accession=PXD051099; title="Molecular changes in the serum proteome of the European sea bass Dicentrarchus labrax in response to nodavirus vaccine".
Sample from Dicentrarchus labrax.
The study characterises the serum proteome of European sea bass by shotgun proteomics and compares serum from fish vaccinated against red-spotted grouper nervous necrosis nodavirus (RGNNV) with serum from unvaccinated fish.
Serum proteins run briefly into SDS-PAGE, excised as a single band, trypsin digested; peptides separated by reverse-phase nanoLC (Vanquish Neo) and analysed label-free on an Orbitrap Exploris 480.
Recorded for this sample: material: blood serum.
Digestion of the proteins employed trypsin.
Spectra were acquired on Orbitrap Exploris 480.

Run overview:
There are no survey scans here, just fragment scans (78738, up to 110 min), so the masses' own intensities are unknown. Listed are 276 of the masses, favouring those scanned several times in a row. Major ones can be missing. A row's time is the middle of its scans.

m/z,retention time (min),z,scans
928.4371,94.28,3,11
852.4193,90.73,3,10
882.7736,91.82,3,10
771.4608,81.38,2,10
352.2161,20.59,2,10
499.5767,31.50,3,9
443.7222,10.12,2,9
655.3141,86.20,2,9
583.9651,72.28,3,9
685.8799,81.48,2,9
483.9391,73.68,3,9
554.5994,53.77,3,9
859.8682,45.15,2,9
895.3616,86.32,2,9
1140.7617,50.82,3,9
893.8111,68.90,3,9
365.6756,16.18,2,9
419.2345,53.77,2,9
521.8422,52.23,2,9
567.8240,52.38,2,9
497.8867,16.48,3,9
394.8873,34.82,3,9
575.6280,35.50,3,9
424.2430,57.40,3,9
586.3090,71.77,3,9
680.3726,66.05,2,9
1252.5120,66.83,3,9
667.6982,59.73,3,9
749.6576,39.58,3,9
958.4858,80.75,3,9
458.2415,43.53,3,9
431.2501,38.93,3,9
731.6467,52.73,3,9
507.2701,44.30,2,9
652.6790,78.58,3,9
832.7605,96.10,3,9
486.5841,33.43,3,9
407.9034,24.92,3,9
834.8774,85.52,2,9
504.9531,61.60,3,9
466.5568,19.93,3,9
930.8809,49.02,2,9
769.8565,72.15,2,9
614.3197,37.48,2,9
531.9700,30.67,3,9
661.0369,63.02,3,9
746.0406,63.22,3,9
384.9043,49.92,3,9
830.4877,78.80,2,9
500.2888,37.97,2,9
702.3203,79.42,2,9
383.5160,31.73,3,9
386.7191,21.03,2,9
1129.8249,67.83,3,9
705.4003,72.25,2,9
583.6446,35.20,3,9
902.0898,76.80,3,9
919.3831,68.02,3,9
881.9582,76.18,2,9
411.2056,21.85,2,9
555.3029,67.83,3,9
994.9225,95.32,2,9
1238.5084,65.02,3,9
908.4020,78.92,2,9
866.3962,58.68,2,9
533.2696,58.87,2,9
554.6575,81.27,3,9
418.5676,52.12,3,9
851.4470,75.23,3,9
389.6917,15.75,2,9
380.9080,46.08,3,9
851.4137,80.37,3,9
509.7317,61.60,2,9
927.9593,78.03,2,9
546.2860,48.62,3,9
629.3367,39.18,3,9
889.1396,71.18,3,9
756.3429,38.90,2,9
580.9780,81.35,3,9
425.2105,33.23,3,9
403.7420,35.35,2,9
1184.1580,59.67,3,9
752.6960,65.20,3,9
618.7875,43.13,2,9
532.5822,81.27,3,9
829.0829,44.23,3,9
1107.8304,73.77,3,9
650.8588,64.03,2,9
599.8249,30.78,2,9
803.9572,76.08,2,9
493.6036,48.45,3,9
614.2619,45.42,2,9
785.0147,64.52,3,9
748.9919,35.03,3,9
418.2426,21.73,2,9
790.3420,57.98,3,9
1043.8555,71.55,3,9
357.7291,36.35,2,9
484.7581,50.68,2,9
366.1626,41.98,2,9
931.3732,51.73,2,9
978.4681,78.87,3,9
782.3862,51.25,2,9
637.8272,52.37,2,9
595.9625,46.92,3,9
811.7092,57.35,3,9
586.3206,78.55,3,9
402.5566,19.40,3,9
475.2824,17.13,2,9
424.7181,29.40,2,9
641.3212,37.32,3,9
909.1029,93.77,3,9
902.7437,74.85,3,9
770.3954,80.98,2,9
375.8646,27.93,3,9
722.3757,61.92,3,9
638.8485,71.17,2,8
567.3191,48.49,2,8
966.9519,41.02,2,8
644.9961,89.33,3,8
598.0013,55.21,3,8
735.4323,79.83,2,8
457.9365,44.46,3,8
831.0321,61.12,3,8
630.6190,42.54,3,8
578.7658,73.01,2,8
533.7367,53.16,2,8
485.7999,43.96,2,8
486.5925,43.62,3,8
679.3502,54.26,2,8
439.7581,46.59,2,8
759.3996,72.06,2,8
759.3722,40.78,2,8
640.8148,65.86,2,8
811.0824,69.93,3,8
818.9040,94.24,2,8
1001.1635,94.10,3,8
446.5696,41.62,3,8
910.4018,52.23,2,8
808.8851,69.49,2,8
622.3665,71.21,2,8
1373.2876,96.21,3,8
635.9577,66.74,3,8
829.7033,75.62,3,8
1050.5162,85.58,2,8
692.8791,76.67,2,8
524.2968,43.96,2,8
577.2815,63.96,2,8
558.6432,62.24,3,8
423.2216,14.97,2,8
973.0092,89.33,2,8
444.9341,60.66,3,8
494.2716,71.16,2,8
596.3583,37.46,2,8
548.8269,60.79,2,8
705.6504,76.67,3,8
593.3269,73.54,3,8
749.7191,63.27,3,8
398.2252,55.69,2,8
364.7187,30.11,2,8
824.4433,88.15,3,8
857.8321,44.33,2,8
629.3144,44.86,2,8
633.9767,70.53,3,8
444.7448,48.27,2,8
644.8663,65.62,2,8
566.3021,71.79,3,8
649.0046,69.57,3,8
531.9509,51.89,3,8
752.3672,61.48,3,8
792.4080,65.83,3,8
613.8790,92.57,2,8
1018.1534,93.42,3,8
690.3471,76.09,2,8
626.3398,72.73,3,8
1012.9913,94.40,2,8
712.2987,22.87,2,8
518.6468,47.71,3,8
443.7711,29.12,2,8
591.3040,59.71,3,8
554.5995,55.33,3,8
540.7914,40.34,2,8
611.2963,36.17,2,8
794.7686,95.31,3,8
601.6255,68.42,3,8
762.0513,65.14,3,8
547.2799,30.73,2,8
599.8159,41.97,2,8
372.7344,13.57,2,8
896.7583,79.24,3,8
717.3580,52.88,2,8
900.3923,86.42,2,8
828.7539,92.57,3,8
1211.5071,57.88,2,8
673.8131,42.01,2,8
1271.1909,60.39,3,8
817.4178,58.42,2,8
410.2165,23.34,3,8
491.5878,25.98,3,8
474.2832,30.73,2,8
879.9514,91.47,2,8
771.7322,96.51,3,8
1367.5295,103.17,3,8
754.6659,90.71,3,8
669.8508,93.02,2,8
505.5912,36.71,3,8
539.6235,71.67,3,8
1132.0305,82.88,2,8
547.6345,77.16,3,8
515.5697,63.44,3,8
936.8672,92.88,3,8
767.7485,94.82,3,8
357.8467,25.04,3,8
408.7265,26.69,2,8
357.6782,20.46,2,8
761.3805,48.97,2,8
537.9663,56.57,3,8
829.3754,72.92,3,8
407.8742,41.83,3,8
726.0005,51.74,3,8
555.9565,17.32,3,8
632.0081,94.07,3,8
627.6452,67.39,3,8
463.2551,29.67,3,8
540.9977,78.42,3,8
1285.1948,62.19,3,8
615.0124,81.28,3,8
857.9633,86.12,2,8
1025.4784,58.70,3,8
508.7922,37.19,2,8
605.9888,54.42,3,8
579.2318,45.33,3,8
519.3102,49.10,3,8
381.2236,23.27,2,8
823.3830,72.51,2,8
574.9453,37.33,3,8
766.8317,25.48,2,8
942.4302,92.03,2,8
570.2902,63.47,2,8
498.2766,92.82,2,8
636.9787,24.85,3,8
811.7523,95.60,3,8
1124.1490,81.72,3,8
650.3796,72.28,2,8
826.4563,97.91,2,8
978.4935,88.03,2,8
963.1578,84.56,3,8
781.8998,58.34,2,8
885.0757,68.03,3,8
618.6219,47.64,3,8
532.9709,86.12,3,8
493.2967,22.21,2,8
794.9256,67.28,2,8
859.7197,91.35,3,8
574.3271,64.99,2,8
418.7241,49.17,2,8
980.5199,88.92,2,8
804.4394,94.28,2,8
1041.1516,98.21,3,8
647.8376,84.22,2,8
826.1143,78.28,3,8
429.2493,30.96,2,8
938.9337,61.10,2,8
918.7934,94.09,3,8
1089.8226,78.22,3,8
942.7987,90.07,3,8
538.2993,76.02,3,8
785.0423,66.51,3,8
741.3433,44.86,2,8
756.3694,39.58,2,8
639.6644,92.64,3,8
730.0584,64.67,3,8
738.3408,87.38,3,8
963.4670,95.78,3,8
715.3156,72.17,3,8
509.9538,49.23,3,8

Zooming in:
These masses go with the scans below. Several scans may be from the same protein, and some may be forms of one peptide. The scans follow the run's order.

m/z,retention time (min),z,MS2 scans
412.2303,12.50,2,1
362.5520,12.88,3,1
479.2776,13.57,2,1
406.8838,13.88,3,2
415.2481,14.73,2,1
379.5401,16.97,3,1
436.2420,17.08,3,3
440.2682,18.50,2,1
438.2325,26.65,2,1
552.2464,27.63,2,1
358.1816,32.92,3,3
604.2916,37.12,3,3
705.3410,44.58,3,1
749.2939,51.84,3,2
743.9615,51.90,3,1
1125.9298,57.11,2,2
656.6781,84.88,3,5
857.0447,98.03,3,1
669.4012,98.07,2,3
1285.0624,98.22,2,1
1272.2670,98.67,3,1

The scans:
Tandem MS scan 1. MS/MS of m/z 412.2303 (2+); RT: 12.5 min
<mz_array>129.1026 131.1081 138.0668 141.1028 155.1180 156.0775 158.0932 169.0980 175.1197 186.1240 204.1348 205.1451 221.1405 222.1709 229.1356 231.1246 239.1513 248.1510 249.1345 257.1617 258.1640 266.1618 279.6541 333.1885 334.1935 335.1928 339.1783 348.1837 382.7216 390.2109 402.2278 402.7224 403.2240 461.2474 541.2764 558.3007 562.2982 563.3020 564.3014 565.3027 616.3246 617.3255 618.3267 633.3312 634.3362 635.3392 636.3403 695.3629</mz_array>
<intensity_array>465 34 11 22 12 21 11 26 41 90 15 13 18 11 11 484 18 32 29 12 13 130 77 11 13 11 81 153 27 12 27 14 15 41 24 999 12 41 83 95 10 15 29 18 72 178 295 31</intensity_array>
Labelled peaks: 175.1197 -> y1+, 390.2109 -> y4+, 461.2474 -> y5+, 231.1246 -> y5++, 558.3007 -> y6+, 279.6541 -> y6++, 695.3629 -> y7+, 348.1837 -> y7++, 266.1618 -> b2+, 158.0932 -> y1-NH3+, 541.2764 -> y6-NH3+, 339.1783 -> y7-H2O++, 248.1510 -> b2-H2O+, 249.1345 -> b2-NH3+, 403.2240 -> precursor-H2O++, 141.1028 -> internal PA-CO, 169.0980 -> internal PA
Candidate: KHPASAGR
ID confidence: secure, 99%
Close rivals: none found
Protein: Vitamin K-dependent protein C (A0A8C4GQZ9)

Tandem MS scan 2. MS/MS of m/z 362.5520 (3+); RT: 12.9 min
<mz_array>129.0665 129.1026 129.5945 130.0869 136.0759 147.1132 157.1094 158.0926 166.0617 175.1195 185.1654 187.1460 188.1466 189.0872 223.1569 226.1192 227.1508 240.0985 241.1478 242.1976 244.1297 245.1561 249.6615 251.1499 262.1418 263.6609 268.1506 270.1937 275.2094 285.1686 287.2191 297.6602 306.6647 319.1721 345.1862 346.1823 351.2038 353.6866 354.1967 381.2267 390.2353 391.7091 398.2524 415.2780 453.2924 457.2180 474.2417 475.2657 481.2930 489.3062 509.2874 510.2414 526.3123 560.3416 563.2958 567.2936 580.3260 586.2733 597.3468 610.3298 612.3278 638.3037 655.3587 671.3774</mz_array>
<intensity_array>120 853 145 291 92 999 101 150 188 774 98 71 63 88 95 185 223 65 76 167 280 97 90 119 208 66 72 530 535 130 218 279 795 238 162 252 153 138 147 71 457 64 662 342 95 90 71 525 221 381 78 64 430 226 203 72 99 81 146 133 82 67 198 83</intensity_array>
Labelled peaks: 147.1132 -> y1+, 275.2094 -> y2+, 390.2353 -> y3+, 489.3062 -> y4+, 245.1561 -> y4++, 560.3416 -> y5+, 270.1937 -> b2+, 398.2524 -> b3+, 526.3123 -> b4+, 263.6609 -> b4++, 597.3468 -> b5+, 129.1026 -> y1-H2O+, 130.0869 -> y1-NH3+, 129.5945 -> y2-NH3++, 671.3774 -> y6-NH3+, 381.2267 -> b3-NH3+, 509.2874 -> b4-NH3+, 580.3260 -> b5-NH3+, 242.1976 -> a2+
Candidate: RIQQAVDKK
ID confidence: secure, 99%
Close rivals: none found
Protein: Beta-enolase (A0A8P4GFY3)

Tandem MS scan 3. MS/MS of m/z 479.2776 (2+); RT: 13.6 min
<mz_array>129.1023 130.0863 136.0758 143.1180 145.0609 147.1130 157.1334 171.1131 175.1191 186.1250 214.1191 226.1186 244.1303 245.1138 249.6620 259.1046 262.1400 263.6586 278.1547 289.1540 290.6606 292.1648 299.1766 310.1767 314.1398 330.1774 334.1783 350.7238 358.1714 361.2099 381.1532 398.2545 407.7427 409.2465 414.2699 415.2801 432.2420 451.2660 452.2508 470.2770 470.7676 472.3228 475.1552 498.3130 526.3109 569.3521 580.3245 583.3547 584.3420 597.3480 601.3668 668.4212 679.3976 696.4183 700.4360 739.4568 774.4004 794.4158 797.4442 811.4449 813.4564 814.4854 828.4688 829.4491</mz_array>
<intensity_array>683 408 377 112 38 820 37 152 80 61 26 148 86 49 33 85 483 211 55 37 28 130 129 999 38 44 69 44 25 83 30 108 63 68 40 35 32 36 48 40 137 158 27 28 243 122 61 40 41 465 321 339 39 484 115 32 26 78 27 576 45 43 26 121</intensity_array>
Compared with scan 2, this peptide measures about 128.09 Da lighter. Shared peaks include that scan's b3+, b4+, b4++, b5+ and y1+. Shifted by that mass: scan 2's y3+ to 262.1400 (y2+ here), y4+ to 361.2099 (y3+ here), y5+ to 432.2420 (y4+ here).
Labelled peaks: 147.1130 -> y1+, 262.1400 -> y2+, 361.2099 -> y3+, 432.2420 -> y4+, 398.2545 -> b3+, 526.3109 -> b4+, 263.6586 -> b4++, 597.3480 -> b5+, 299.1766 -> b5++, 696.4183 -> b6+, 811.4449 -> b7+, 129.1023 -> y1-H2O+, 130.0863 -> y1-NH3+, 244.1303 -> y2-H2O+, 245.1138 -> y2-NH3+, 580.3245 -> b5-NH3+, 290.6606 -> b5-NH3++, 679.3976 -> b6-NH3+, 794.4158 -> b7-NH3+, 498.3130 -> a4+, 569.3521 -> a5+, 668.4212 -> a6+, 470.2770 -> precursor-H2O++, 470.7676 -> precursor-NH3++, 143.1180 -> internal AV-CO, 171.1131 -> internal AV
Candidate: RIQQAVDK
ID confidence: secure, 99%
Close rivals: none found
Protein: Beta-enolase (A0A8P4GFY3)

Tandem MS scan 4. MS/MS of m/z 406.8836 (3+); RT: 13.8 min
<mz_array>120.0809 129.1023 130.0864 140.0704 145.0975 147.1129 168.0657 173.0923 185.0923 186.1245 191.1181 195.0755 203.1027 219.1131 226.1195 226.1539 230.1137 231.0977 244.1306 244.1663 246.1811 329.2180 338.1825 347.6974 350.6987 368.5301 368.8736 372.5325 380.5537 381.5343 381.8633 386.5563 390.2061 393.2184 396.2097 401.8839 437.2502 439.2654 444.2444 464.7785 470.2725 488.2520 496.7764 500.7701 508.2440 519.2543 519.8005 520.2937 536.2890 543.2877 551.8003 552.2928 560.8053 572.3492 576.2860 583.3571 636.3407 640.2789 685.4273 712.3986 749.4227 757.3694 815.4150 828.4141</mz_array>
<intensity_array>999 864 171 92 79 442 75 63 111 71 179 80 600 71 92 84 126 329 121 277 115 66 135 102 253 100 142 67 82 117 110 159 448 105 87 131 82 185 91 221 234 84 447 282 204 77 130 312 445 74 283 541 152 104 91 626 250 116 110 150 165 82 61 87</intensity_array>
Labelled peaks: 147.1129 -> y1+, 244.1663 -> y2+, 191.1181 -> y3++, 350.6987 -> y5++, 815.4150 -> y6+, 500.7701 -> y8++, 536.2890 -> y9++, 219.1131 -> b2+, 519.2543 -> b5+, 129.1023 -> y1-H2O+, 130.0864 -> y1-NH3+, 226.1539 -> y2-H2O+, 120.0809 -> immonium F
Candidate: FAGKDYRHPK
ID confidence: secure, 99%
Close rivals: none found
Protein: Beta-enolase (A0A8P4GFY3)

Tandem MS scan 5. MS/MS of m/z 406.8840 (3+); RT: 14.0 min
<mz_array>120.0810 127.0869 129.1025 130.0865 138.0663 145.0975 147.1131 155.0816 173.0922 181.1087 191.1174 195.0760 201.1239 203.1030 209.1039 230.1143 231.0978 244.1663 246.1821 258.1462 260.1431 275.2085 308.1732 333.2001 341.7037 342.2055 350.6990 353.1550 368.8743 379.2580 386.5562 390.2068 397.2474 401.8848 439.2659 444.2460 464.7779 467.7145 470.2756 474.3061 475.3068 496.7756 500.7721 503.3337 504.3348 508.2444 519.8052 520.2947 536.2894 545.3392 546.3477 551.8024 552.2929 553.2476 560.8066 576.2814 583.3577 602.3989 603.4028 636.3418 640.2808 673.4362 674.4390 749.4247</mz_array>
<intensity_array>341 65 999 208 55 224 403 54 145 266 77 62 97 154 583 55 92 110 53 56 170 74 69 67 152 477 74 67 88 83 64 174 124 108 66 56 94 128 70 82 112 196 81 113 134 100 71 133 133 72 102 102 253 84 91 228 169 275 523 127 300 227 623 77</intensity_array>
The same precursor as scan 4 and at about the same time. The peaks in common include scan 4's y1+, y2+, y3++, y5++, y8++ and y9++.
Labelled peaks: 147.1131 -> y1+, 244.1663 -> y2+, 191.1174 -> y3++, 350.6990 -> y5++, 500.7721 -> y8++, 536.2894 -> y9++, 129.1025 -> y1-H2O+, 130.0865 -> y1-NH3+, 120.0810 -> immonium F
Candidate: FAGKDYRHPK
ID confidence: probable, 90%
Close rivals: none found
Protein: Beta-enolase (A0A8P4GFY3)

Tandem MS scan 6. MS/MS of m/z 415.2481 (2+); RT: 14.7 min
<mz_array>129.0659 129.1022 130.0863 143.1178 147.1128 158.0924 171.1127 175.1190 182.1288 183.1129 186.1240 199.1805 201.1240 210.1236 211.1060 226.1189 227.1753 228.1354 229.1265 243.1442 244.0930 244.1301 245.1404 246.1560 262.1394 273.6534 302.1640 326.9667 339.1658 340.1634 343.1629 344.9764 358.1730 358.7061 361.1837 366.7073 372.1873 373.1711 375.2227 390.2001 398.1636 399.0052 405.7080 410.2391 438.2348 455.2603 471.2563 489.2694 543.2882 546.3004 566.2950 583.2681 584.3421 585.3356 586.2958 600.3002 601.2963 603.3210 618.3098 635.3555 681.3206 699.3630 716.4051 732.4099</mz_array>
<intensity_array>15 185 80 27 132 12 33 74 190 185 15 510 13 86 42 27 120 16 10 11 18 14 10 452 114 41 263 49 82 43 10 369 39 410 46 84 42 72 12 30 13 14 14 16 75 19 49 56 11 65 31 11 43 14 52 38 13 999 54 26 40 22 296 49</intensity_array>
Labelled peaks: 175.1190 -> y1+, 246.1560 -> y2+, 361.1837 -> y3+, 245.1404 -> y4++, 546.3004 -> y5+, 273.6534 -> y5++, 603.3210 -> y6+, 302.1640 -> y6++, 716.4051 -> y7+, 358.7061 -> y7++, 227.1753 -> b2+, 584.3421 -> b6+, 158.0924 -> y1-NH3+, 229.1265 -> y2-NH3+, 586.2958 -> y6-NH3+, 199.1805 -> a2+, 143.1178 -> internal LG-CO, 171.1127 -> internal LG, 186.1240 -> internal GK, 228.1354 -> internal LGG, 243.1442 -> internal GGK, 244.1301 -> internal KD, 358.1730 -> internal GGKD, 372.1873 -> internal GKDA
Candidate: ILGGKDAR
ID confidence: secure, 99%
Close rivals: none found
Protein: Vitamin K-dependent protein C (A0A8C4GQZ9)

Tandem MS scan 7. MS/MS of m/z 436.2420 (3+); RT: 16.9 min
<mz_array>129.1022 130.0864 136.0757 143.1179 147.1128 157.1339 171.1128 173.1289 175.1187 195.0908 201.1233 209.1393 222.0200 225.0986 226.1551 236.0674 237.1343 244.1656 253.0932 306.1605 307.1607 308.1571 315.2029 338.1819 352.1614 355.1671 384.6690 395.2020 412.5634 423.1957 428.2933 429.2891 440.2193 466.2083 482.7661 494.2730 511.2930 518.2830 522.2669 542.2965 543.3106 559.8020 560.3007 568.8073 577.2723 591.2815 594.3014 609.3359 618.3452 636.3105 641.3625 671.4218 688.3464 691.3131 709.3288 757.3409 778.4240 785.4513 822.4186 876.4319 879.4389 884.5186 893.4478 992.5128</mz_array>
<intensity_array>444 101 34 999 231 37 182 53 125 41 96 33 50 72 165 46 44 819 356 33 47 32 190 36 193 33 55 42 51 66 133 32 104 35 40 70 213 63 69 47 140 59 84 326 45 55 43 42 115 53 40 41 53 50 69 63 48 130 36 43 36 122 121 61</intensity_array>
Labelled peaks: 147.1128 -> y1+, 244.1656 -> y2+, 315.2029 -> y3+, 543.3106 -> y5+, 785.4513 -> y7+, 884.5186 -> y8+, 511.2930 -> y9++, 568.8073 -> y10++, 618.3452 -> y11++, 412.5634 -> y11+++, 171.1128 -> b2+, 423.1957 -> b4+, 522.2669 -> b5+, 636.3105 -> b6+, 879.4389 -> b8+, 440.2193 -> b8++, 992.5128 -> b9+, 129.1022 -> y1-H2O+, 130.0864 -> y1-NH3+, 226.1551 -> y2-H2O+, 559.8020 -> y10-H2O++, 609.3359 -> y11-H2O++, 143.1179 -> a2+, 395.2020 -> a4+, 494.2730 -> a5+, 209.1393 -> internal HV-CO, 225.0986 -> internal DH-CO, 237.1343 -> internal HV, 253.0932 -> internal DH, 352.1614 -> internal VDH, 466.2083 -> internal DHVN
Candidate: AVDHVNKDIAPK
ID confidence: secure, 99%
Close rivals: none found
Protein: Beta-enolase (A0A8P4GFY3)

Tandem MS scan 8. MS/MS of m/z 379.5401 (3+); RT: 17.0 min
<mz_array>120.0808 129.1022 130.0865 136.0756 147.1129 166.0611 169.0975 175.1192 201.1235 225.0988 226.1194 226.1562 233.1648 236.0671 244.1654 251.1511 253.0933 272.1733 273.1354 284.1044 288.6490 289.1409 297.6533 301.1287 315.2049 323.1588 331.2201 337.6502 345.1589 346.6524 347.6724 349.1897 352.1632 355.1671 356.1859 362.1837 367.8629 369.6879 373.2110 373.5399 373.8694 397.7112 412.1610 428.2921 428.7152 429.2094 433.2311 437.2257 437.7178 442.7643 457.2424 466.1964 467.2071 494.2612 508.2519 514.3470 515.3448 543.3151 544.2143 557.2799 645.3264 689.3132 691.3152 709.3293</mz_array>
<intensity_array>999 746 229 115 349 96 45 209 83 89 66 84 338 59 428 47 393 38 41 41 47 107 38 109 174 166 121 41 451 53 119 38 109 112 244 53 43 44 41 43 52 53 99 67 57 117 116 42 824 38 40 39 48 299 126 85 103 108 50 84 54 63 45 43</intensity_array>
Against scan 7, the neutral mass is about 170.11 Da lighter. Shared peaks include that scan's y1+, y2+, y3+ and y5+. Moved by the same mass, divided by the ion's charge: that scan's b4+ to 253.0933 (b2+ here), b5+ to 352.1632 (b3+ here), b8+ to 709.3293 (b6+ here), b8++ to 355.1671 (b6++ here).
Labelled peaks: 147.1129 -> y1+, 244.1654 -> y2+, 315.2049 -> y3+, 428.2921 -> y4+, 543.3151 -> y5+, 442.7643 -> y8++, 253.0933 -> b2+, 352.1632 -> b3+, 297.6533 -> b5++, 709.3293 -> b6+, 355.1671 -> b6++, 129.1022 -> y1-H2O+, 130.0865 -> y1-NH3+, 226.1562 -> y2-H2O+, 288.6490 -> b5-H2O++, 289.1409 -> b5-NH3++, 691.3152 -> b6-H2O+, 346.6524 -> b6-NH3++, 225.0988 -> a2+, 373.5399 -> precursor-H2O+++, 373.8694 -> precursor-NH3+++, 457.2424 -> internal VNKD
Candidate: DHVNKDIAPK
ID confidence: secure, 99%
Close rivals: none found
Protein: Beta-enolase (A0A8P4GFY3)

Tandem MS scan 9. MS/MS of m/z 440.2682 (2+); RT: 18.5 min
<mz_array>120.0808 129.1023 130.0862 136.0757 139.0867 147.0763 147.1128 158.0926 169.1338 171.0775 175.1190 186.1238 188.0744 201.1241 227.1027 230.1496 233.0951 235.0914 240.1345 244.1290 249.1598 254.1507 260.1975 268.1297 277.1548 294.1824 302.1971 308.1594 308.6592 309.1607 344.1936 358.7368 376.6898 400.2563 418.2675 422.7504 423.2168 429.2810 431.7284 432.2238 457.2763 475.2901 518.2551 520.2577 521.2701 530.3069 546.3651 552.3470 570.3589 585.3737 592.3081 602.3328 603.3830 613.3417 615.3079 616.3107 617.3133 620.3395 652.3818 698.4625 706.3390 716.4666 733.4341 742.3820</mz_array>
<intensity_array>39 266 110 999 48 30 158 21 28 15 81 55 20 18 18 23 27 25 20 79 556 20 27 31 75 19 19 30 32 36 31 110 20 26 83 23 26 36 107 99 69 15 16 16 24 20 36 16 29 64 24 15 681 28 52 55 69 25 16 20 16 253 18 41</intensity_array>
Labelled peaks: 147.1128 -> y1+, 260.1975 -> y2+, 418.2675 -> y4+, 546.3651 -> y5+, 603.3830 -> y6+, 302.1971 -> y6++, 716.4666 -> y7+, 358.7368 -> y7++, 277.1548 -> b2+, 620.3395 -> b6+, 129.1023 -> y1-H2O+, 130.0862 -> y1-NH3+, 400.2563 -> y4-H2O+, 201.1241 -> y4-NH3++, 585.3737 -> y6-H2O+, 698.4625 -> y7-H2O+, 602.3328 -> b6-H2O+, 249.1598 -> a2+, 186.1238 -> internal GK, 344.1936 -> internal GKGT, 136.0757 -> immonium Y
Candidate: YLGKGTIK
ID confidence: secure, 99%
Close rivals: none found
Protein: Beta-enolase (A0A8P4GFY3)

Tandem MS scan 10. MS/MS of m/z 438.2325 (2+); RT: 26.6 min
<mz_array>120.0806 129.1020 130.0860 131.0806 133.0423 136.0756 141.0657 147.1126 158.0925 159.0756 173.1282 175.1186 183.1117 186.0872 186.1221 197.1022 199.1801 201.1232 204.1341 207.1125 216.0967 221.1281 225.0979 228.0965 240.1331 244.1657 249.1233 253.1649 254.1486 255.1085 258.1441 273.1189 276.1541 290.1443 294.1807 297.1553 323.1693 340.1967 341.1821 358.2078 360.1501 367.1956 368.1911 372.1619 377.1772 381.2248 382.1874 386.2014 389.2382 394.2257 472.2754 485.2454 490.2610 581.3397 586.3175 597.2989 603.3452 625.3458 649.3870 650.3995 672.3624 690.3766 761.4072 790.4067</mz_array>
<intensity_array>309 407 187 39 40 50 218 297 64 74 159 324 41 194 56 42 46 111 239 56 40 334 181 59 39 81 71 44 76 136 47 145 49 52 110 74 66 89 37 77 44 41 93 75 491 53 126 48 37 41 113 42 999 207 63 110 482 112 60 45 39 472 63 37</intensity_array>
Labelled peaks: 175.1186 -> y1+, 290.1443 -> y2+, 377.1772 -> y3+, 490.2610 -> y4+, 603.3452 -> y5+, 690.3766 -> y6+, 761.4072 -> y7+, 186.0872 -> b3+, 273.1189 -> b4+, 386.2014 -> b5+, 586.3175 -> b7+, 360.1501 -> y3-NH3+, 672.3624 -> y6-H2O+, 255.1085 -> b4-H2O+, 368.1911 -> b5-H2O+, 158.0925 -> a3+, 358.2078 -> a5+, 131.0806 -> internal AS-CO, 141.0657 -> internal AS-H2O, 159.0756 -> internal AS, 173.1282 -> internal SL-CO, 183.1117 -> internal SL-H2O, 201.1232 -> internal SL, 216.0967 -> internal GAS
Candidate: GGASLISDR
ID confidence: secure, 99%
Close rivals: none found
Protein: Vitamin K-dependent protein C (A0A8C4GQZ9)

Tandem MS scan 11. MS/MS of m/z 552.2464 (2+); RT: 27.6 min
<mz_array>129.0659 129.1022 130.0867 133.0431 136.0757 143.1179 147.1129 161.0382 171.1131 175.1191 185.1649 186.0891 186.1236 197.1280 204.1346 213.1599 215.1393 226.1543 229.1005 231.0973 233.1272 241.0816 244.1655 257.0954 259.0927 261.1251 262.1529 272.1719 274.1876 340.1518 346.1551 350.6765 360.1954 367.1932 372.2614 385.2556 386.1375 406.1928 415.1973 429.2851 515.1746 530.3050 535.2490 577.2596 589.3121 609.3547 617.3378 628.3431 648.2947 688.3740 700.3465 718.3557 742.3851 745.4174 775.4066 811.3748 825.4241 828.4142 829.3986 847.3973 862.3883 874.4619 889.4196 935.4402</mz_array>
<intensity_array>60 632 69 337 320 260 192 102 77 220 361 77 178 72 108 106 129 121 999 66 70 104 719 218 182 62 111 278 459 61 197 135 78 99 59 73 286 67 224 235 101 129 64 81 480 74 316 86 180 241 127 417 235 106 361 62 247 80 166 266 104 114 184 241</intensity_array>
Labelled peaks: 147.1129 -> y1+, 244.1655 -> y2+, 372.2614 -> y3+, 429.2851 -> y4+, 589.3121 -> y5+, 718.3557 -> y6+, 847.3973 -> y7+, 257.0954 -> b2+, 386.1375 -> b3+, 129.1022 -> y1-H2O+, 130.0867 -> y1-NH3+, 226.1543 -> y2-H2O+, 700.3465 -> y6-H2O+, 350.6765 -> y6-H2O++, 415.1973 -> y7-H2O++, 229.1005 -> a2+, 346.1551 -> internal C[Carbamidomethyl]GK, 133.0431 -> immonium C(cam)
Candidate: C[Pyro-carbamidomethyl]IEEC[Carbamidomethyl]GKPK
ID confidence: favoured, 75%
Close rivals: none found
Protein: a variant or close relative of Vitamin K-dependent protein C (A0A8C4GQZ9), if the peptide is right

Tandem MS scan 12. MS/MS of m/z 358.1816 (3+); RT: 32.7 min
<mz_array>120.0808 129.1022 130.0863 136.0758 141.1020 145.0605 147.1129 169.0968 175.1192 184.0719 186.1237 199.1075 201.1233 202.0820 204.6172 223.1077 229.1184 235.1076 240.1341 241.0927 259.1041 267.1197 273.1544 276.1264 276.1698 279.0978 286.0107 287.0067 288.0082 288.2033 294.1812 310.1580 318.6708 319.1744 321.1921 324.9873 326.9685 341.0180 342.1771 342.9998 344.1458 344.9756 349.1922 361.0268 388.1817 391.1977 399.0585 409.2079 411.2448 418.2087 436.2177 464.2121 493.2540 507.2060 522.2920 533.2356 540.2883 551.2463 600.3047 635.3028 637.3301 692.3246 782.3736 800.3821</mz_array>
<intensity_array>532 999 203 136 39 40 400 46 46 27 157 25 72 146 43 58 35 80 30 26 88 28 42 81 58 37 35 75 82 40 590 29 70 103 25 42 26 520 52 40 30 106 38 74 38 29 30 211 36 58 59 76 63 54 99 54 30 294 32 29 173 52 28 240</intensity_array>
Labelled peaks: 147.1129 -> y1+, 294.1812 -> y2+, 409.2079 -> y3+, 522.2920 -> y4+, 800.3821 -> y6+, 493.2540 -> y8++, 145.0605 -> b2+, 273.1544 -> b3+, 436.2177 -> b4+, 551.2463 -> b5+, 276.1264 -> b5++, 129.1022 -> y1-H2O+, 130.0863 -> y1-NH3+, 276.1698 -> y2-H2O+, 391.1977 -> y3-H2O+, 310.1580 -> y5-H2O++, 782.3736 -> y6-H2O+, 418.2087 -> b4-H2O+, 533.2356 -> b5-H2O+, 267.1197 -> b5-H2O++, 186.1237 -> internal GK, 201.1233 -> internal DL-CO, 229.1184 -> internal DL, 279.0978 -> internal YD, 344.1458 -> internal DLD, 464.2121 -> internal GKYD, 507.2060 -> internal YDLD, 120.0808 -> immonium F, 136.0758 -> immonium Y
Candidate: SGKYDLDFK
ID confidence: secure, 99%
Close rivals: none found
Protein: Beta-enolase (A0A8P4GFY3)

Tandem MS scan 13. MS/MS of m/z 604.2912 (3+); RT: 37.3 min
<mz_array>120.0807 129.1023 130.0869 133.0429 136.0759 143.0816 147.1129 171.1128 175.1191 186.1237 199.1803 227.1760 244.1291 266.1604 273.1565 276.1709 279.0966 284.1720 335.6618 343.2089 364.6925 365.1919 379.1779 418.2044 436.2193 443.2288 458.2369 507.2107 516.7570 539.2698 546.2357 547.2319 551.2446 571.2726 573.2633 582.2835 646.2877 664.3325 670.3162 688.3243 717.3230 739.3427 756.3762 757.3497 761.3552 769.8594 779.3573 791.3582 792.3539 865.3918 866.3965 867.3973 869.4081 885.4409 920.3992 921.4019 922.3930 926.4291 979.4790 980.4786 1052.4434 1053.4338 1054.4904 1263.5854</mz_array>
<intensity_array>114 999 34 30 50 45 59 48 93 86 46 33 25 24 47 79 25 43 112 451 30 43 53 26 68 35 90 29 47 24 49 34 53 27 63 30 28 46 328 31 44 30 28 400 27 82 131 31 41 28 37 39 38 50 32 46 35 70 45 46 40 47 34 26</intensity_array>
Against scan 12, the neutral mass is about 738.33 Da heavier. Shared peaks include that scan's b3+, b4+ and b5+. Moved by the same mass: that scan's y1+ to 885.4409 (y8+ here).
Labelled peaks: 175.1191 -> y1+, 343.2089 -> y3+, 458.2369 -> y4+, 573.2633 -> y5+, 670.3162 -> y6+, 335.6618 -> y6++, 757.3497 -> y7+, 379.1779 -> y7++, 885.4409 -> y8+, 443.2288 -> y8++, 516.7570 -> y9++, 688.3243 -> y12++, 769.8594 -> y13++, 273.1565 -> b3+, 436.2193 -> b4+, 551.2446 -> b5+, 664.3325 -> b6+, 779.3573 -> b7+, 926.4291 -> b8+, 739.3427 -> y7-H2O+, 418.2044 -> b4-H2O+, 761.3552 -> b7-H2O+, 186.1237 -> internal GK, 276.1709 -> internal FK, 279.0966 -> internal YD, 507.2107 -> internal YDLD, 120.0807 -> immonium F, 136.0759 -> immonium Y
Candidate: SGKYDLDFKSPDDPAR
ID confidence: secure, 99%
Close rivals: none found
Protein: Beta-enolase (A0A8P4GFY3)

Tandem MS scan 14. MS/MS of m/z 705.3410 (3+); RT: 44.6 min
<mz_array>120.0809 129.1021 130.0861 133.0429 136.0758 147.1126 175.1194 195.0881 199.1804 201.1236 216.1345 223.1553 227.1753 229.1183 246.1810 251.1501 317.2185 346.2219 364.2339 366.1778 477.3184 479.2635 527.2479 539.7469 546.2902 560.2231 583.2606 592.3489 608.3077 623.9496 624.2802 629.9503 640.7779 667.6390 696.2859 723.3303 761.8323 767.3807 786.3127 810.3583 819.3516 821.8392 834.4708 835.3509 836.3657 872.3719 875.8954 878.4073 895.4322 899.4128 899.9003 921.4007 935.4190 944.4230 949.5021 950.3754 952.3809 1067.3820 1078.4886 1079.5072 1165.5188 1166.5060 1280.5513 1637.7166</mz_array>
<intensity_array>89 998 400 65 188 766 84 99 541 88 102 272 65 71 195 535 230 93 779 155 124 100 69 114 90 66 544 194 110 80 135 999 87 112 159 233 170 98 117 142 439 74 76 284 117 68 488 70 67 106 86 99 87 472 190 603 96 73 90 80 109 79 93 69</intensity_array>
Labelled peaks: 147.1126 -> y1+, 246.1810 -> y2+, 317.2185 -> y3+, 546.2902 -> y5+, 835.3509 -> y7+, 950.3754 -> y8+, 1078.4886 -> y9+, 539.7469 -> y9++, 1165.5188 -> y10+, 583.2606 -> y10++, 1280.5513 -> y11+, 640.7779 -> y11++, 761.8323 -> y13++, 1637.7166 -> y14+, 819.3516 -> y14++, 875.8954 -> y15++, 944.4230 -> y16++, 629.9503 -> y16+++, 227.1753 -> b2+, 364.2339 -> b3+, 477.3184 -> b4+, 592.3489 -> b5+, 834.4708 -> b7+, 949.5021 -> b8+, 899.4128 -> b15++, 129.1021 -> y1-H2O+, 130.0861 -> y1-NH3+, 696.2859 -> y12-H2O++, 810.3583 -> y14-H2O++, 935.4190 -> y16-H2O++, 346.2219 -> b3-H2O+, 199.1804 -> a2+, 201.1236 -> internal LD-CO, 216.1345 -> internal SK, 223.1553 -> internal IH-CO, 229.1183 -> internal LD, 251.1501 -> internal IH, 366.1778 -> internal HLD, 479.2635 -> internal IHLD, 133.0429 -> immonium C(cam)
Candidate: LIHLDLEDSKDC[Carbamidomethyl]ENDAVK
ID confidence: secure, 99%
Close rivals: none found
Protein: Vitamin K-dependent protein C (A0A8C4GQZ9)

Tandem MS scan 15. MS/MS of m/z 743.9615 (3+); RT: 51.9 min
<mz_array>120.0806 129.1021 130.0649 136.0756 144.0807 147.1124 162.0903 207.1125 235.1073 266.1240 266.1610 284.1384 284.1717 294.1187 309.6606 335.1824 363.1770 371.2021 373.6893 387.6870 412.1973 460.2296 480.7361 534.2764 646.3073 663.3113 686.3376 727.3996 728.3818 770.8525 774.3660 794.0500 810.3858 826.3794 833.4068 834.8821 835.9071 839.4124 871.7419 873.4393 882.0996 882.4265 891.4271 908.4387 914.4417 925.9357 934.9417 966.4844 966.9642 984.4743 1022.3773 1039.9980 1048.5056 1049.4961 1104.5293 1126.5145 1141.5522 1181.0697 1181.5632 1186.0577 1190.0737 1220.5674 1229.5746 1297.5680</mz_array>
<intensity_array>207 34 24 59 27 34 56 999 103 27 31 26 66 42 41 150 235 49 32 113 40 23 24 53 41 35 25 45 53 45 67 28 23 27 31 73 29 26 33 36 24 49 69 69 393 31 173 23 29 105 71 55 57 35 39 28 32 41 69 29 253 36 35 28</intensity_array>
Labelled peaks: 1022.3773 -> y8+, 120.0806 -> immonium F, 136.0756 -> immonium Y
Candidate: C[Carbamidomethyl]TQFC[Carbamidomethyl]HNFIGGYYC[Carbamidomethyl]SC[Carbamidomethyl]R
ID confidence: uncertain, 60%
Close rivals: none found
Protein: Vitamin K-dependent protein C (A0A8C4GQZ9), if the peptide is right

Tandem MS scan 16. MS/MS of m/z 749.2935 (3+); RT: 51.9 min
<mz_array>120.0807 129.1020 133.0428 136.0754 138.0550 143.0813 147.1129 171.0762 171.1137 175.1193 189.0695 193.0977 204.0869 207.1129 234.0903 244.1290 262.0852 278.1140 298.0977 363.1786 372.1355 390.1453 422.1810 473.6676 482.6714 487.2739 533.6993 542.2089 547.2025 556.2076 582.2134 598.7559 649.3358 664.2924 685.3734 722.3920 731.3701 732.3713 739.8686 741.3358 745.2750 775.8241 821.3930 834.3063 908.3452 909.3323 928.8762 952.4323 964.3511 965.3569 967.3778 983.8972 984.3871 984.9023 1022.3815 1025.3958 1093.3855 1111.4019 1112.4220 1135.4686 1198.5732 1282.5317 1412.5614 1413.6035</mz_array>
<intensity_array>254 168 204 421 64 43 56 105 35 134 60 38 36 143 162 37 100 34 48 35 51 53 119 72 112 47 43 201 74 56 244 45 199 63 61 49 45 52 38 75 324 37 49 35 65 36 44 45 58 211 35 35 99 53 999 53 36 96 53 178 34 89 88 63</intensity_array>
Labelled peaks: no assignments
Candidate: no peptide assigned

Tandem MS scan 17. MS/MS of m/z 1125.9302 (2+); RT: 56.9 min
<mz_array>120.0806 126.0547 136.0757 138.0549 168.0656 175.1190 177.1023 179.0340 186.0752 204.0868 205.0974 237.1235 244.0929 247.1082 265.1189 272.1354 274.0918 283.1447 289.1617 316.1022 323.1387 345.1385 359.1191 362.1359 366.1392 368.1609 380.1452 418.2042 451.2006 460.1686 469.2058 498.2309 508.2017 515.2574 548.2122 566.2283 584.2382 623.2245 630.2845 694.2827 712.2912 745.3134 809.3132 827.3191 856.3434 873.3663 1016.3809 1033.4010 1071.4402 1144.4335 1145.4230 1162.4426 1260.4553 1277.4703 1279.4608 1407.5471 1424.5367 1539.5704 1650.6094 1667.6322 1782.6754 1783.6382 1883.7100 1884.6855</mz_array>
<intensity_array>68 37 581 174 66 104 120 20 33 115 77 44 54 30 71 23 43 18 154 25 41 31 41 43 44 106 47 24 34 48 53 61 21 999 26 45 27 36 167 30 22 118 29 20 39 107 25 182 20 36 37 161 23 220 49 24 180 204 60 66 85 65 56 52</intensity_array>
Labelled peaks: 175.1190 -> y1+, 289.1617 -> y2+, 418.2042 -> y3+, 515.2574 -> y4+, 630.2845 -> y5+, 745.3134 -> y6+, 873.3663 -> y7+, 1033.4010 -> y8+, 1162.4426 -> y9+, 1277.4703 -> y10+, 1424.5367 -> y11+, 1539.5704 -> y12+, 1667.6322 -> y13+, 1883.7100 -> y15+, 205.0974 -> b2+, 368.1609 -> b3+, 469.2058 -> b4+, 584.2382 -> b5+, 712.2912 -> b6+, 827.3191 -> b7+, 272.1354 -> y2-NH3+, 498.2309 -> y4-NH3+, 856.3434 -> y7-NH3+, 1016.3809 -> y8-NH3+, 1144.4335 -> y9-H2O+, 1145.4230 -> y9-NH3+, 1260.4553 -> y10-NH3+, 1650.6094 -> y13-NH3+, 451.2006 -> b4-H2O+, 566.2283 -> b5-H2O+, 694.2827 -> b6-H2O+, 809.3132 -> b7-H2O+, 177.1023 -> a2+, 237.1235 -> internal YT-CO, 244.0929 -> internal DQ, 247.1082 -> internal YT-H2O, 265.1189 -> internal YT, 345.1385 -> internal TDQ, 359.1191 -> internal DQD, 362.1359 -> internal YTD-H2O, 380.1452 -> internal YTD, 460.1686 -> internal TDQD, 508.2017 -> internal YTDQ, 120.0806 -> immonium F, 136.0757 -> immonium Y
Candidate: GFYTDQDFDEC[Carbamidomethyl]QDDPENR
ID confidence: secure, 99%
Close rivals: none found
Protein: Vitamin K-dependent protein C (A0A8C4GQZ9)

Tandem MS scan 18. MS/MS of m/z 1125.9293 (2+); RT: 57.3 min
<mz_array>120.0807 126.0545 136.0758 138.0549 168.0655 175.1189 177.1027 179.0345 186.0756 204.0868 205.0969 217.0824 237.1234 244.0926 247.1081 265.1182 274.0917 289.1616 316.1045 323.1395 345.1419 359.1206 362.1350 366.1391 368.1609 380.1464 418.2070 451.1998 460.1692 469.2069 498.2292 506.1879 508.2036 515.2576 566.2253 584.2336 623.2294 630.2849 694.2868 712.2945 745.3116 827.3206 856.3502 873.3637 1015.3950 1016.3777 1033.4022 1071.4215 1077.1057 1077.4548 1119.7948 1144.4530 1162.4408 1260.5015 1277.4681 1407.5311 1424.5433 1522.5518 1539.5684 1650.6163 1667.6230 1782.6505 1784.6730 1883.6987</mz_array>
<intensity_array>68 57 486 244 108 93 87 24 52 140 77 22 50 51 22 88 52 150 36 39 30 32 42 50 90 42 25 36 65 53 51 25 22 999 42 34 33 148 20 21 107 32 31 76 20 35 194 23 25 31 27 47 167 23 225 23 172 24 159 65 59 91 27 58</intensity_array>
Same precursor as scan 17 and at about the same time. Shared peaks include scan 17's y7+, y8+, y9+, y10+, y11+, y12+, y13+ and y15+.
Labelled peaks: 175.1189 -> y1+, 289.1616 -> y2+, 418.2070 -> y3+, 515.2576 -> y4+, 630.2849 -> y5+, 745.3116 -> y6+, 873.3637 -> y7+, 1033.4022 -> y8+, 1162.4408 -> y9+, 1277.4681 -> y10+, 1424.5433 -> y11+, 1539.5684 -> y12+, 1667.6230 -> y13+, 1782.6505 -> y14+, 1883.6987 -> y15+, 205.0969 -> b2+, 368.1609 -> b3+, 469.2069 -> b4+, 584.2336 -> b5+, 712.2945 -> b6+, 827.3206 -> b7+, 498.2292 -> y4-NH3+, 856.3502 -> y7-NH3+, 1015.3950 -> y8-H2O+, 1016.3777 -> y8-NH3+, 1522.5518 -> y12-NH3+, 451.1998 -> b4-H2O+, 566.2253 -> b5-H2O+, 694.2868 -> b6-H2O+, 177.1027 -> a2+, 217.0824 -> internal TD, 237.1234 -> internal YT-CO, 244.0926 -> internal DQ, 247.1081 -> internal YT-H2O, 265.1182 -> internal YT, 345.1419 -> internal TDQ, 359.1206 -> internal DQD, 362.1350 -> internal YTD-H2O, 380.1464 -> internal YTD, 460.1692 -> internal TDQD, 506.1879 -> internal DQDF, 508.2036 -> internal YTDQ, 120.0807 -> immonium F, 136.0758 -> immonium Y
Candidate: GFYTDQDFDEC[Carbamidomethyl]QDDPENR
ID confidence: secure, 99%
Close rivals: none found
Protein: Vitamin K-dependent protein C (A0A8C4GQZ9)

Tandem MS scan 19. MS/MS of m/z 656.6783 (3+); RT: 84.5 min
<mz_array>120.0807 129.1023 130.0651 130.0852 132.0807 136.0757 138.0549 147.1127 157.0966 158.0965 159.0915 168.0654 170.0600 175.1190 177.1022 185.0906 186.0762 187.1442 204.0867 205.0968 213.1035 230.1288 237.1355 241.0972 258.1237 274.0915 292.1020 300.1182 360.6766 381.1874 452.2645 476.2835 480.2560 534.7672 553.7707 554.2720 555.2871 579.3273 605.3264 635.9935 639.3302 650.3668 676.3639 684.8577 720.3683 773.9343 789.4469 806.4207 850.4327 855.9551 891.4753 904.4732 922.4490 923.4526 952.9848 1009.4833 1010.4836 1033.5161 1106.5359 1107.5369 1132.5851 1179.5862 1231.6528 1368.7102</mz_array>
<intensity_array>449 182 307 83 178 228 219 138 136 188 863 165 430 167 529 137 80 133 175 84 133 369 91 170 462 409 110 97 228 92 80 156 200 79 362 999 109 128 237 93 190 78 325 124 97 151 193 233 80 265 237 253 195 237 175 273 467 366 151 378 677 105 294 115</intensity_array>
Labelled peaks: 175.1190 -> y1+, 476.2835 -> y4+, 605.3264 -> y5+, 676.3639 -> y6+, 789.4469 -> y7+, 904.4732 -> y8+, 1033.5161 -> y9+, 1132.5851 -> y10+, 1231.6528 -> y11+, 1368.7102 -> y12+, 684.8577 -> y12++, 806.4207 -> y15++, 855.9551 -> y16++, 891.4753 -> y17++, 258.1237 -> b2+, 1179.5862 -> b11+, 230.1288 -> a2+, 381.1874 -> internal TAAH, 159.0915 -> immonium W
Candidate: WAVTAAHVVEDLAETSLR
ID confidence: secure, 99%
Close rivals: none found
Protein: Vitamin K-dependent protein C (A0A8C4GQZ9)

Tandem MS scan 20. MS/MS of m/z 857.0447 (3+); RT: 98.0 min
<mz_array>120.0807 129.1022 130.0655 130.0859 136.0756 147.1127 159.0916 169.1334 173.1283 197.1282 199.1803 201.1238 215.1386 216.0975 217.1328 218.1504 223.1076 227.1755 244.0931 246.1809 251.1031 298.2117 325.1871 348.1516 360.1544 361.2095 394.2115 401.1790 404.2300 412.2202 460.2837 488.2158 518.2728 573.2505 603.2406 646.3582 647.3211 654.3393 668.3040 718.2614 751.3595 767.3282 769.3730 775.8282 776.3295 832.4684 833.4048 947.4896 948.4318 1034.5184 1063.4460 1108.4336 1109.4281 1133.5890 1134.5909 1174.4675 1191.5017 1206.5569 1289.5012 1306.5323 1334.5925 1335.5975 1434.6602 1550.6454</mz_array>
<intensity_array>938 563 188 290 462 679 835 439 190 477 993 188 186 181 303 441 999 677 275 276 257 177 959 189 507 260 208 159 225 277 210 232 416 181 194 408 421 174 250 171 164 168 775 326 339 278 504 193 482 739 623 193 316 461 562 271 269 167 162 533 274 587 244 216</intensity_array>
Labelled peaks: 147.1127 -> y1+, 218.1504 -> y2+, 404.2300 -> y3+, 518.2728 -> y4+, 647.3211 -> y5+, 833.4048 -> y6+, 948.4318 -> y7+, 1063.4460 -> y8+, 1191.5017 -> y9+, 1306.5323 -> y10+, 1550.6454 -> y12+, 775.8282 -> y12++, 251.1031 -> b2+, 348.1516 -> b3+, 129.1022 -> y1-H2O+, 130.0859 -> y1-NH3+, 201.1238 -> y2-NH3+, 1174.4675 -> y9-NH3+, 1289.5012 -> y10-NH3+, 767.3282 -> y12-NH3++, 223.1076 -> a2+, 169.1334 -> internal PV-CO, 197.1282 -> internal PV, 216.0975 -> internal QS, 244.0931 -> internal DQ, 325.1871 -> internal PVQ, 360.1544 -> internal DPF, 412.2202 -> internal PVQS, 488.2158 -> internal PFDQ, 603.2406 -> internal PFDQD, 120.0807 -> immonium F, 136.0756 -> immonium Y, 159.0916 -> immonium W, 776.3295 -> y12++ isotope
Candidate: SYPVQSIEDPFDQDDWENWAK
ID confidence: secure, 99%
Close rivals: none found
Protein: Beta-enolase (A0A8P4GFY3)

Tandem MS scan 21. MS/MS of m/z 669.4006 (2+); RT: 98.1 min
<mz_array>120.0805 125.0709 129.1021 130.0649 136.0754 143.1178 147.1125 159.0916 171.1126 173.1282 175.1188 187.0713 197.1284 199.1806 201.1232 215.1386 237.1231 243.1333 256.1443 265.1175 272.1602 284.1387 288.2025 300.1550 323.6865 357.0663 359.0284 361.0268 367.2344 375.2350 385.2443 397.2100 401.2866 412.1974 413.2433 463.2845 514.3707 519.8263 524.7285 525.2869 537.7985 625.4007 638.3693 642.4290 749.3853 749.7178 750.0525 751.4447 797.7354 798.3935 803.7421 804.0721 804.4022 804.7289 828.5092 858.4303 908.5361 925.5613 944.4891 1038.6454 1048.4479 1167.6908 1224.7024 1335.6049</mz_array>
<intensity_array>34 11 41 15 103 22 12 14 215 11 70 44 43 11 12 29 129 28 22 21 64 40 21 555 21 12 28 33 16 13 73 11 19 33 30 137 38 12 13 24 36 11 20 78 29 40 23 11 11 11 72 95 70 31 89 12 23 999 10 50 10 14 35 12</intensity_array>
Labelled peaks: 175.1188 -> y1+, 288.2025 -> y2+, 401.2866 -> y3+, 514.3707 -> y4+, 642.4290 -> y5+, 828.5092 -> y6+, 925.5613 -> y7+, 463.2845 -> y7++, 1038.6454 -> y8+, 519.8263 -> y8++, 1167.6908 -> y9+, 1224.7024 -> y10+, 171.1126 -> b2+, 300.1550 -> b3+, 413.2433 -> b4+, 625.4007 -> y5-NH3+, 908.5361 -> y7-NH3+, 143.1178 -> a2+, 272.1602 -> a3+, 385.2443 -> a4+, 187.0713 -> internal GE, 215.1386 -> internal EI-CO, 243.1333 -> internal EI, 256.1443 -> internal PW-CO, 284.1387 -> internal PW, 397.2100 -> internal GEIP, 412.1974 -> internal PWQ, 638.3693 -> internal PWQLL, 751.4447 -> internal PWQLLI, 159.0916 -> immonium W
Candidate: LGEIPWQLLIR
ID confidence: secure, 99%
Close rivals: none found
Protein: Vitamin K-dependent protein C (A0A8C4GQZ9)

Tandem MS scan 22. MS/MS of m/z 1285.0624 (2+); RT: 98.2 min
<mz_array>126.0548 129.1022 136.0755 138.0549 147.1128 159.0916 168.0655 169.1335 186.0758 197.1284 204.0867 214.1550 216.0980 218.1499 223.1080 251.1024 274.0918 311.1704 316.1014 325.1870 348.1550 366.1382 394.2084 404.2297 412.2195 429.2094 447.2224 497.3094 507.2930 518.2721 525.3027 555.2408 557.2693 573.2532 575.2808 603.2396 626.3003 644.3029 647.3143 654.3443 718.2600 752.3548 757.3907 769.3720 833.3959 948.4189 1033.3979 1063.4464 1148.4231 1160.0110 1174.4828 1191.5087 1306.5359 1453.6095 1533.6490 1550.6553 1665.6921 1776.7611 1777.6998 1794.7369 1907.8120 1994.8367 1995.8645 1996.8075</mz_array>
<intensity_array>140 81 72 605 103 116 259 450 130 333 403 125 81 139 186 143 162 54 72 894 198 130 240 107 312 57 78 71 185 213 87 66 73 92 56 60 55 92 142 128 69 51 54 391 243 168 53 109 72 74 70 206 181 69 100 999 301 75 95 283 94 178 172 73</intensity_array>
Same neutral mass as scan 20, at another charge and at about the same time. Shared peaks include scan 20's y4+, y5+, y6+, y7+, y8+, y9+, y10+ and y12+.
Labelled peaks: 147.1128 -> y1+, 218.1499 -> y2+, 404.2297 -> y3+, 518.2721 -> y4+, 647.3143 -> y5+, 833.3959 -> y6+, 948.4189 -> y7+, 1063.4464 -> y8+, 1191.5087 -> y9+, 1306.5359 -> y10+, 1453.6095 -> y11+, 1550.6553 -> y12+, 1665.6921 -> y13+, 1794.7369 -> y14+, 1907.8120 -> y15+, 1994.8367 -> y16+, 1160.0110 -> y19++, 251.1024 -> b2+, 348.1550 -> b3+, 447.2224 -> b4+, 575.2808 -> b5+, 129.1022 -> y1-H2O+, 1174.4828 -> y9-NH3+, 1777.6998 -> y14-NH3+, 429.2094 -> b4-H2O+, 557.2693 -> b5-H2O+, 644.3029 -> b6-H2O+, 757.3907 -> b7-H2O+, 223.1080 -> a2+, 169.1335 -> internal PV-CO, 197.1284 -> internal PV, 216.0980 -> internal QS, 325.1870 -> internal PVQ, 412.2195 -> internal PVQS, 525.3027 -> internal PVQSI, 603.2396 -> internal PFDQD, 654.3443 -> internal PVQSIE, 136.0755 -> immonium Y, 159.0916 -> immonium W
Candidate: SYPVQSIEDPFDQDDWENWAK
ID confidence: secure, 99%
Close rivals: none found
Protein: Beta-enolase (A0A8P4GFY3)

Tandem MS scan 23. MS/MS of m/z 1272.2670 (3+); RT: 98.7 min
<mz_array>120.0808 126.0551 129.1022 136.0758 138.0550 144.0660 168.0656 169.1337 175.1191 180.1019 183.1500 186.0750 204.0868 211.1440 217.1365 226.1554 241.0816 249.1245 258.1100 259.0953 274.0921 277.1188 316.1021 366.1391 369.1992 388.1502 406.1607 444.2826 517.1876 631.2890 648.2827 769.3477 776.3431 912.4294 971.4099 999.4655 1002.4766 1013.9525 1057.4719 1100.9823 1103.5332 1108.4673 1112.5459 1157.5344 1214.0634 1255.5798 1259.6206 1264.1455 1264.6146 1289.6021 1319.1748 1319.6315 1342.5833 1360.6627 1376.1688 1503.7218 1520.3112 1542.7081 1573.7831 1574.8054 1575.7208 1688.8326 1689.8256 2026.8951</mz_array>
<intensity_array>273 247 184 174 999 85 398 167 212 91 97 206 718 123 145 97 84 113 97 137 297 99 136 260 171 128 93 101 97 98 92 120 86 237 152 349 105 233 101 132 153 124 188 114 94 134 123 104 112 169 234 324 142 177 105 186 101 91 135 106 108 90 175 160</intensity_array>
Labelled peaks: 175.1191 -> y1+, 769.3477 -> y6+, 971.4099 -> y8+, 1108.4673 -> y9+, 1342.5833 -> y11+, 2026.8951 -> y18+, 1013.9525 -> y18++, 1057.4719 -> y19++, 1100.9823 -> y20++, 1157.5344 -> y21++, 1214.0634 -> y22++, 1376.1688 -> y25++, 277.1188 -> b2+, 406.1607 -> b3+, 648.2827 -> b5+, 776.3431 -> b6+, 388.1502 -> b3-H2O+, 517.1876 -> b4-H2O+, 249.1245 -> a2+, 120.0808 -> immonium F, 136.0758 -> immonium Y
Candidate: EFEELQSTVNPLLLSSPGGC[Carbamidomethyl]LSLSFHSDYSNTER at M+1
ID confidence: probable, 85%
Close rivals: none found
Protein: Vitamin K-dependent protein C (A0A8C4GQZ9)

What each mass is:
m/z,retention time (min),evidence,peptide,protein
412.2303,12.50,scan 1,KHPASAGR,Vitamin K-dependent protein C (A0A8C4GQZ9)
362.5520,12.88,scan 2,RIQQAVDKK,Beta-enolase (A0A8P4GFY3)
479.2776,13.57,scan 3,RIQQAVDK,Beta-enolase (A0A8P4GFY3)
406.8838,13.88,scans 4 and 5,FAGKDYRHPK,Beta-enolase (A0A8P4GFY3)
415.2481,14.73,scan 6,ILGGKDAR,Vitamin K-dependent protein C (A0A8C4GQZ9)
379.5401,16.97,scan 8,DHVNKDIAPK,Beta-enolase (A0A8P4GFY3)
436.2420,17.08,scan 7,AVDHVNKDIAPK,Beta-enolase (A0A8P4GFY3)
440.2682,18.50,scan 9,YLGKGTIK,Beta-enolase (A0A8P4GFY3)
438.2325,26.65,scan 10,GGASLISDR,Vitamin K-dependent protein C (A0A8C4GQZ9)
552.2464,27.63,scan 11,C[Pyro-carbamidomethyl]IEEC[Carbamidomethyl]GKPK (uncertain),"a variant or close relative of Vitamin K-dependent protein C (A0A8C4GQZ9), if the peptide is right"
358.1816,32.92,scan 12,SGKYDLDFK,Beta-enolase (A0A8P4GFY3)
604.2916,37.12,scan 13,SGKYDLDFKSPDDPAR,Beta-enolase (A0A8P4GFY3)
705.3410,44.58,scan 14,LIHLDLEDSKDC[Carbamidomethyl]ENDAVK,Vitamin K-dependent protein C (A0A8C4GQZ9)
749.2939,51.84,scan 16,unknown,-
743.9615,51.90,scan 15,C[Carbamidomethyl]TQFC[Carbamidomethyl]HNFIGGYYC[Carbamidomethyl]SC[Carbamidomethyl]R (uncertain),"Vitamin K-dependent protein C (A0A8C4GQZ9), if the peptide is right"
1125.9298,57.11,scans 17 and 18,GFYTDQDFDEC[Carbamidomethyl]QDDPENR,Vitamin K-dependent protein C (A0A8C4GQZ9)
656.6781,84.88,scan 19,WAVTAAHVVEDLAETSLR,Vitamin K-dependent protein C (A0A8C4GQZ9)
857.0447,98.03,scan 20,SYPVQSIEDPFDQDDWENWAK,Beta-enolase (A0A8P4GFY3)
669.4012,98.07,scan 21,LGEIPWQLLIR,Vitamin K-dependent protein C (A0A8C4GQZ9)
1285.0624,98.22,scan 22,SYPVQSIEDPFDQDDWENWAK,Beta-enolase (A0A8P4GFY3)
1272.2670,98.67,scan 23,EFEELQSTVNPLLLSSPGGC[Carbamidomethyl]LSLSFHSDYSNTER at M+1,Vitamin K-dependent protein C (A0A8C4GQZ9)

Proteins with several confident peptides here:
- Scans 1, 6, 10, 14, 17, 18, 19, 21 and 23: 8 peptides of Vitamin K-dependent protein C (A0A8C4GQZ9). These scans cover residues 43-60, 63-96, 102-119, 156-182 and 187-213 of its 1036 residues. Scans 11 and 15 may belong here too.
- Scans 2, 3, 4, 5, 7, 8, 9, 12, 13, 20 and 22: 9 peptides of Beta-enolase (A0A8P4GFY3). These scans cover residues 57-76, 235-250, 267-287, 308-316 and 404-413 of its 415 residues.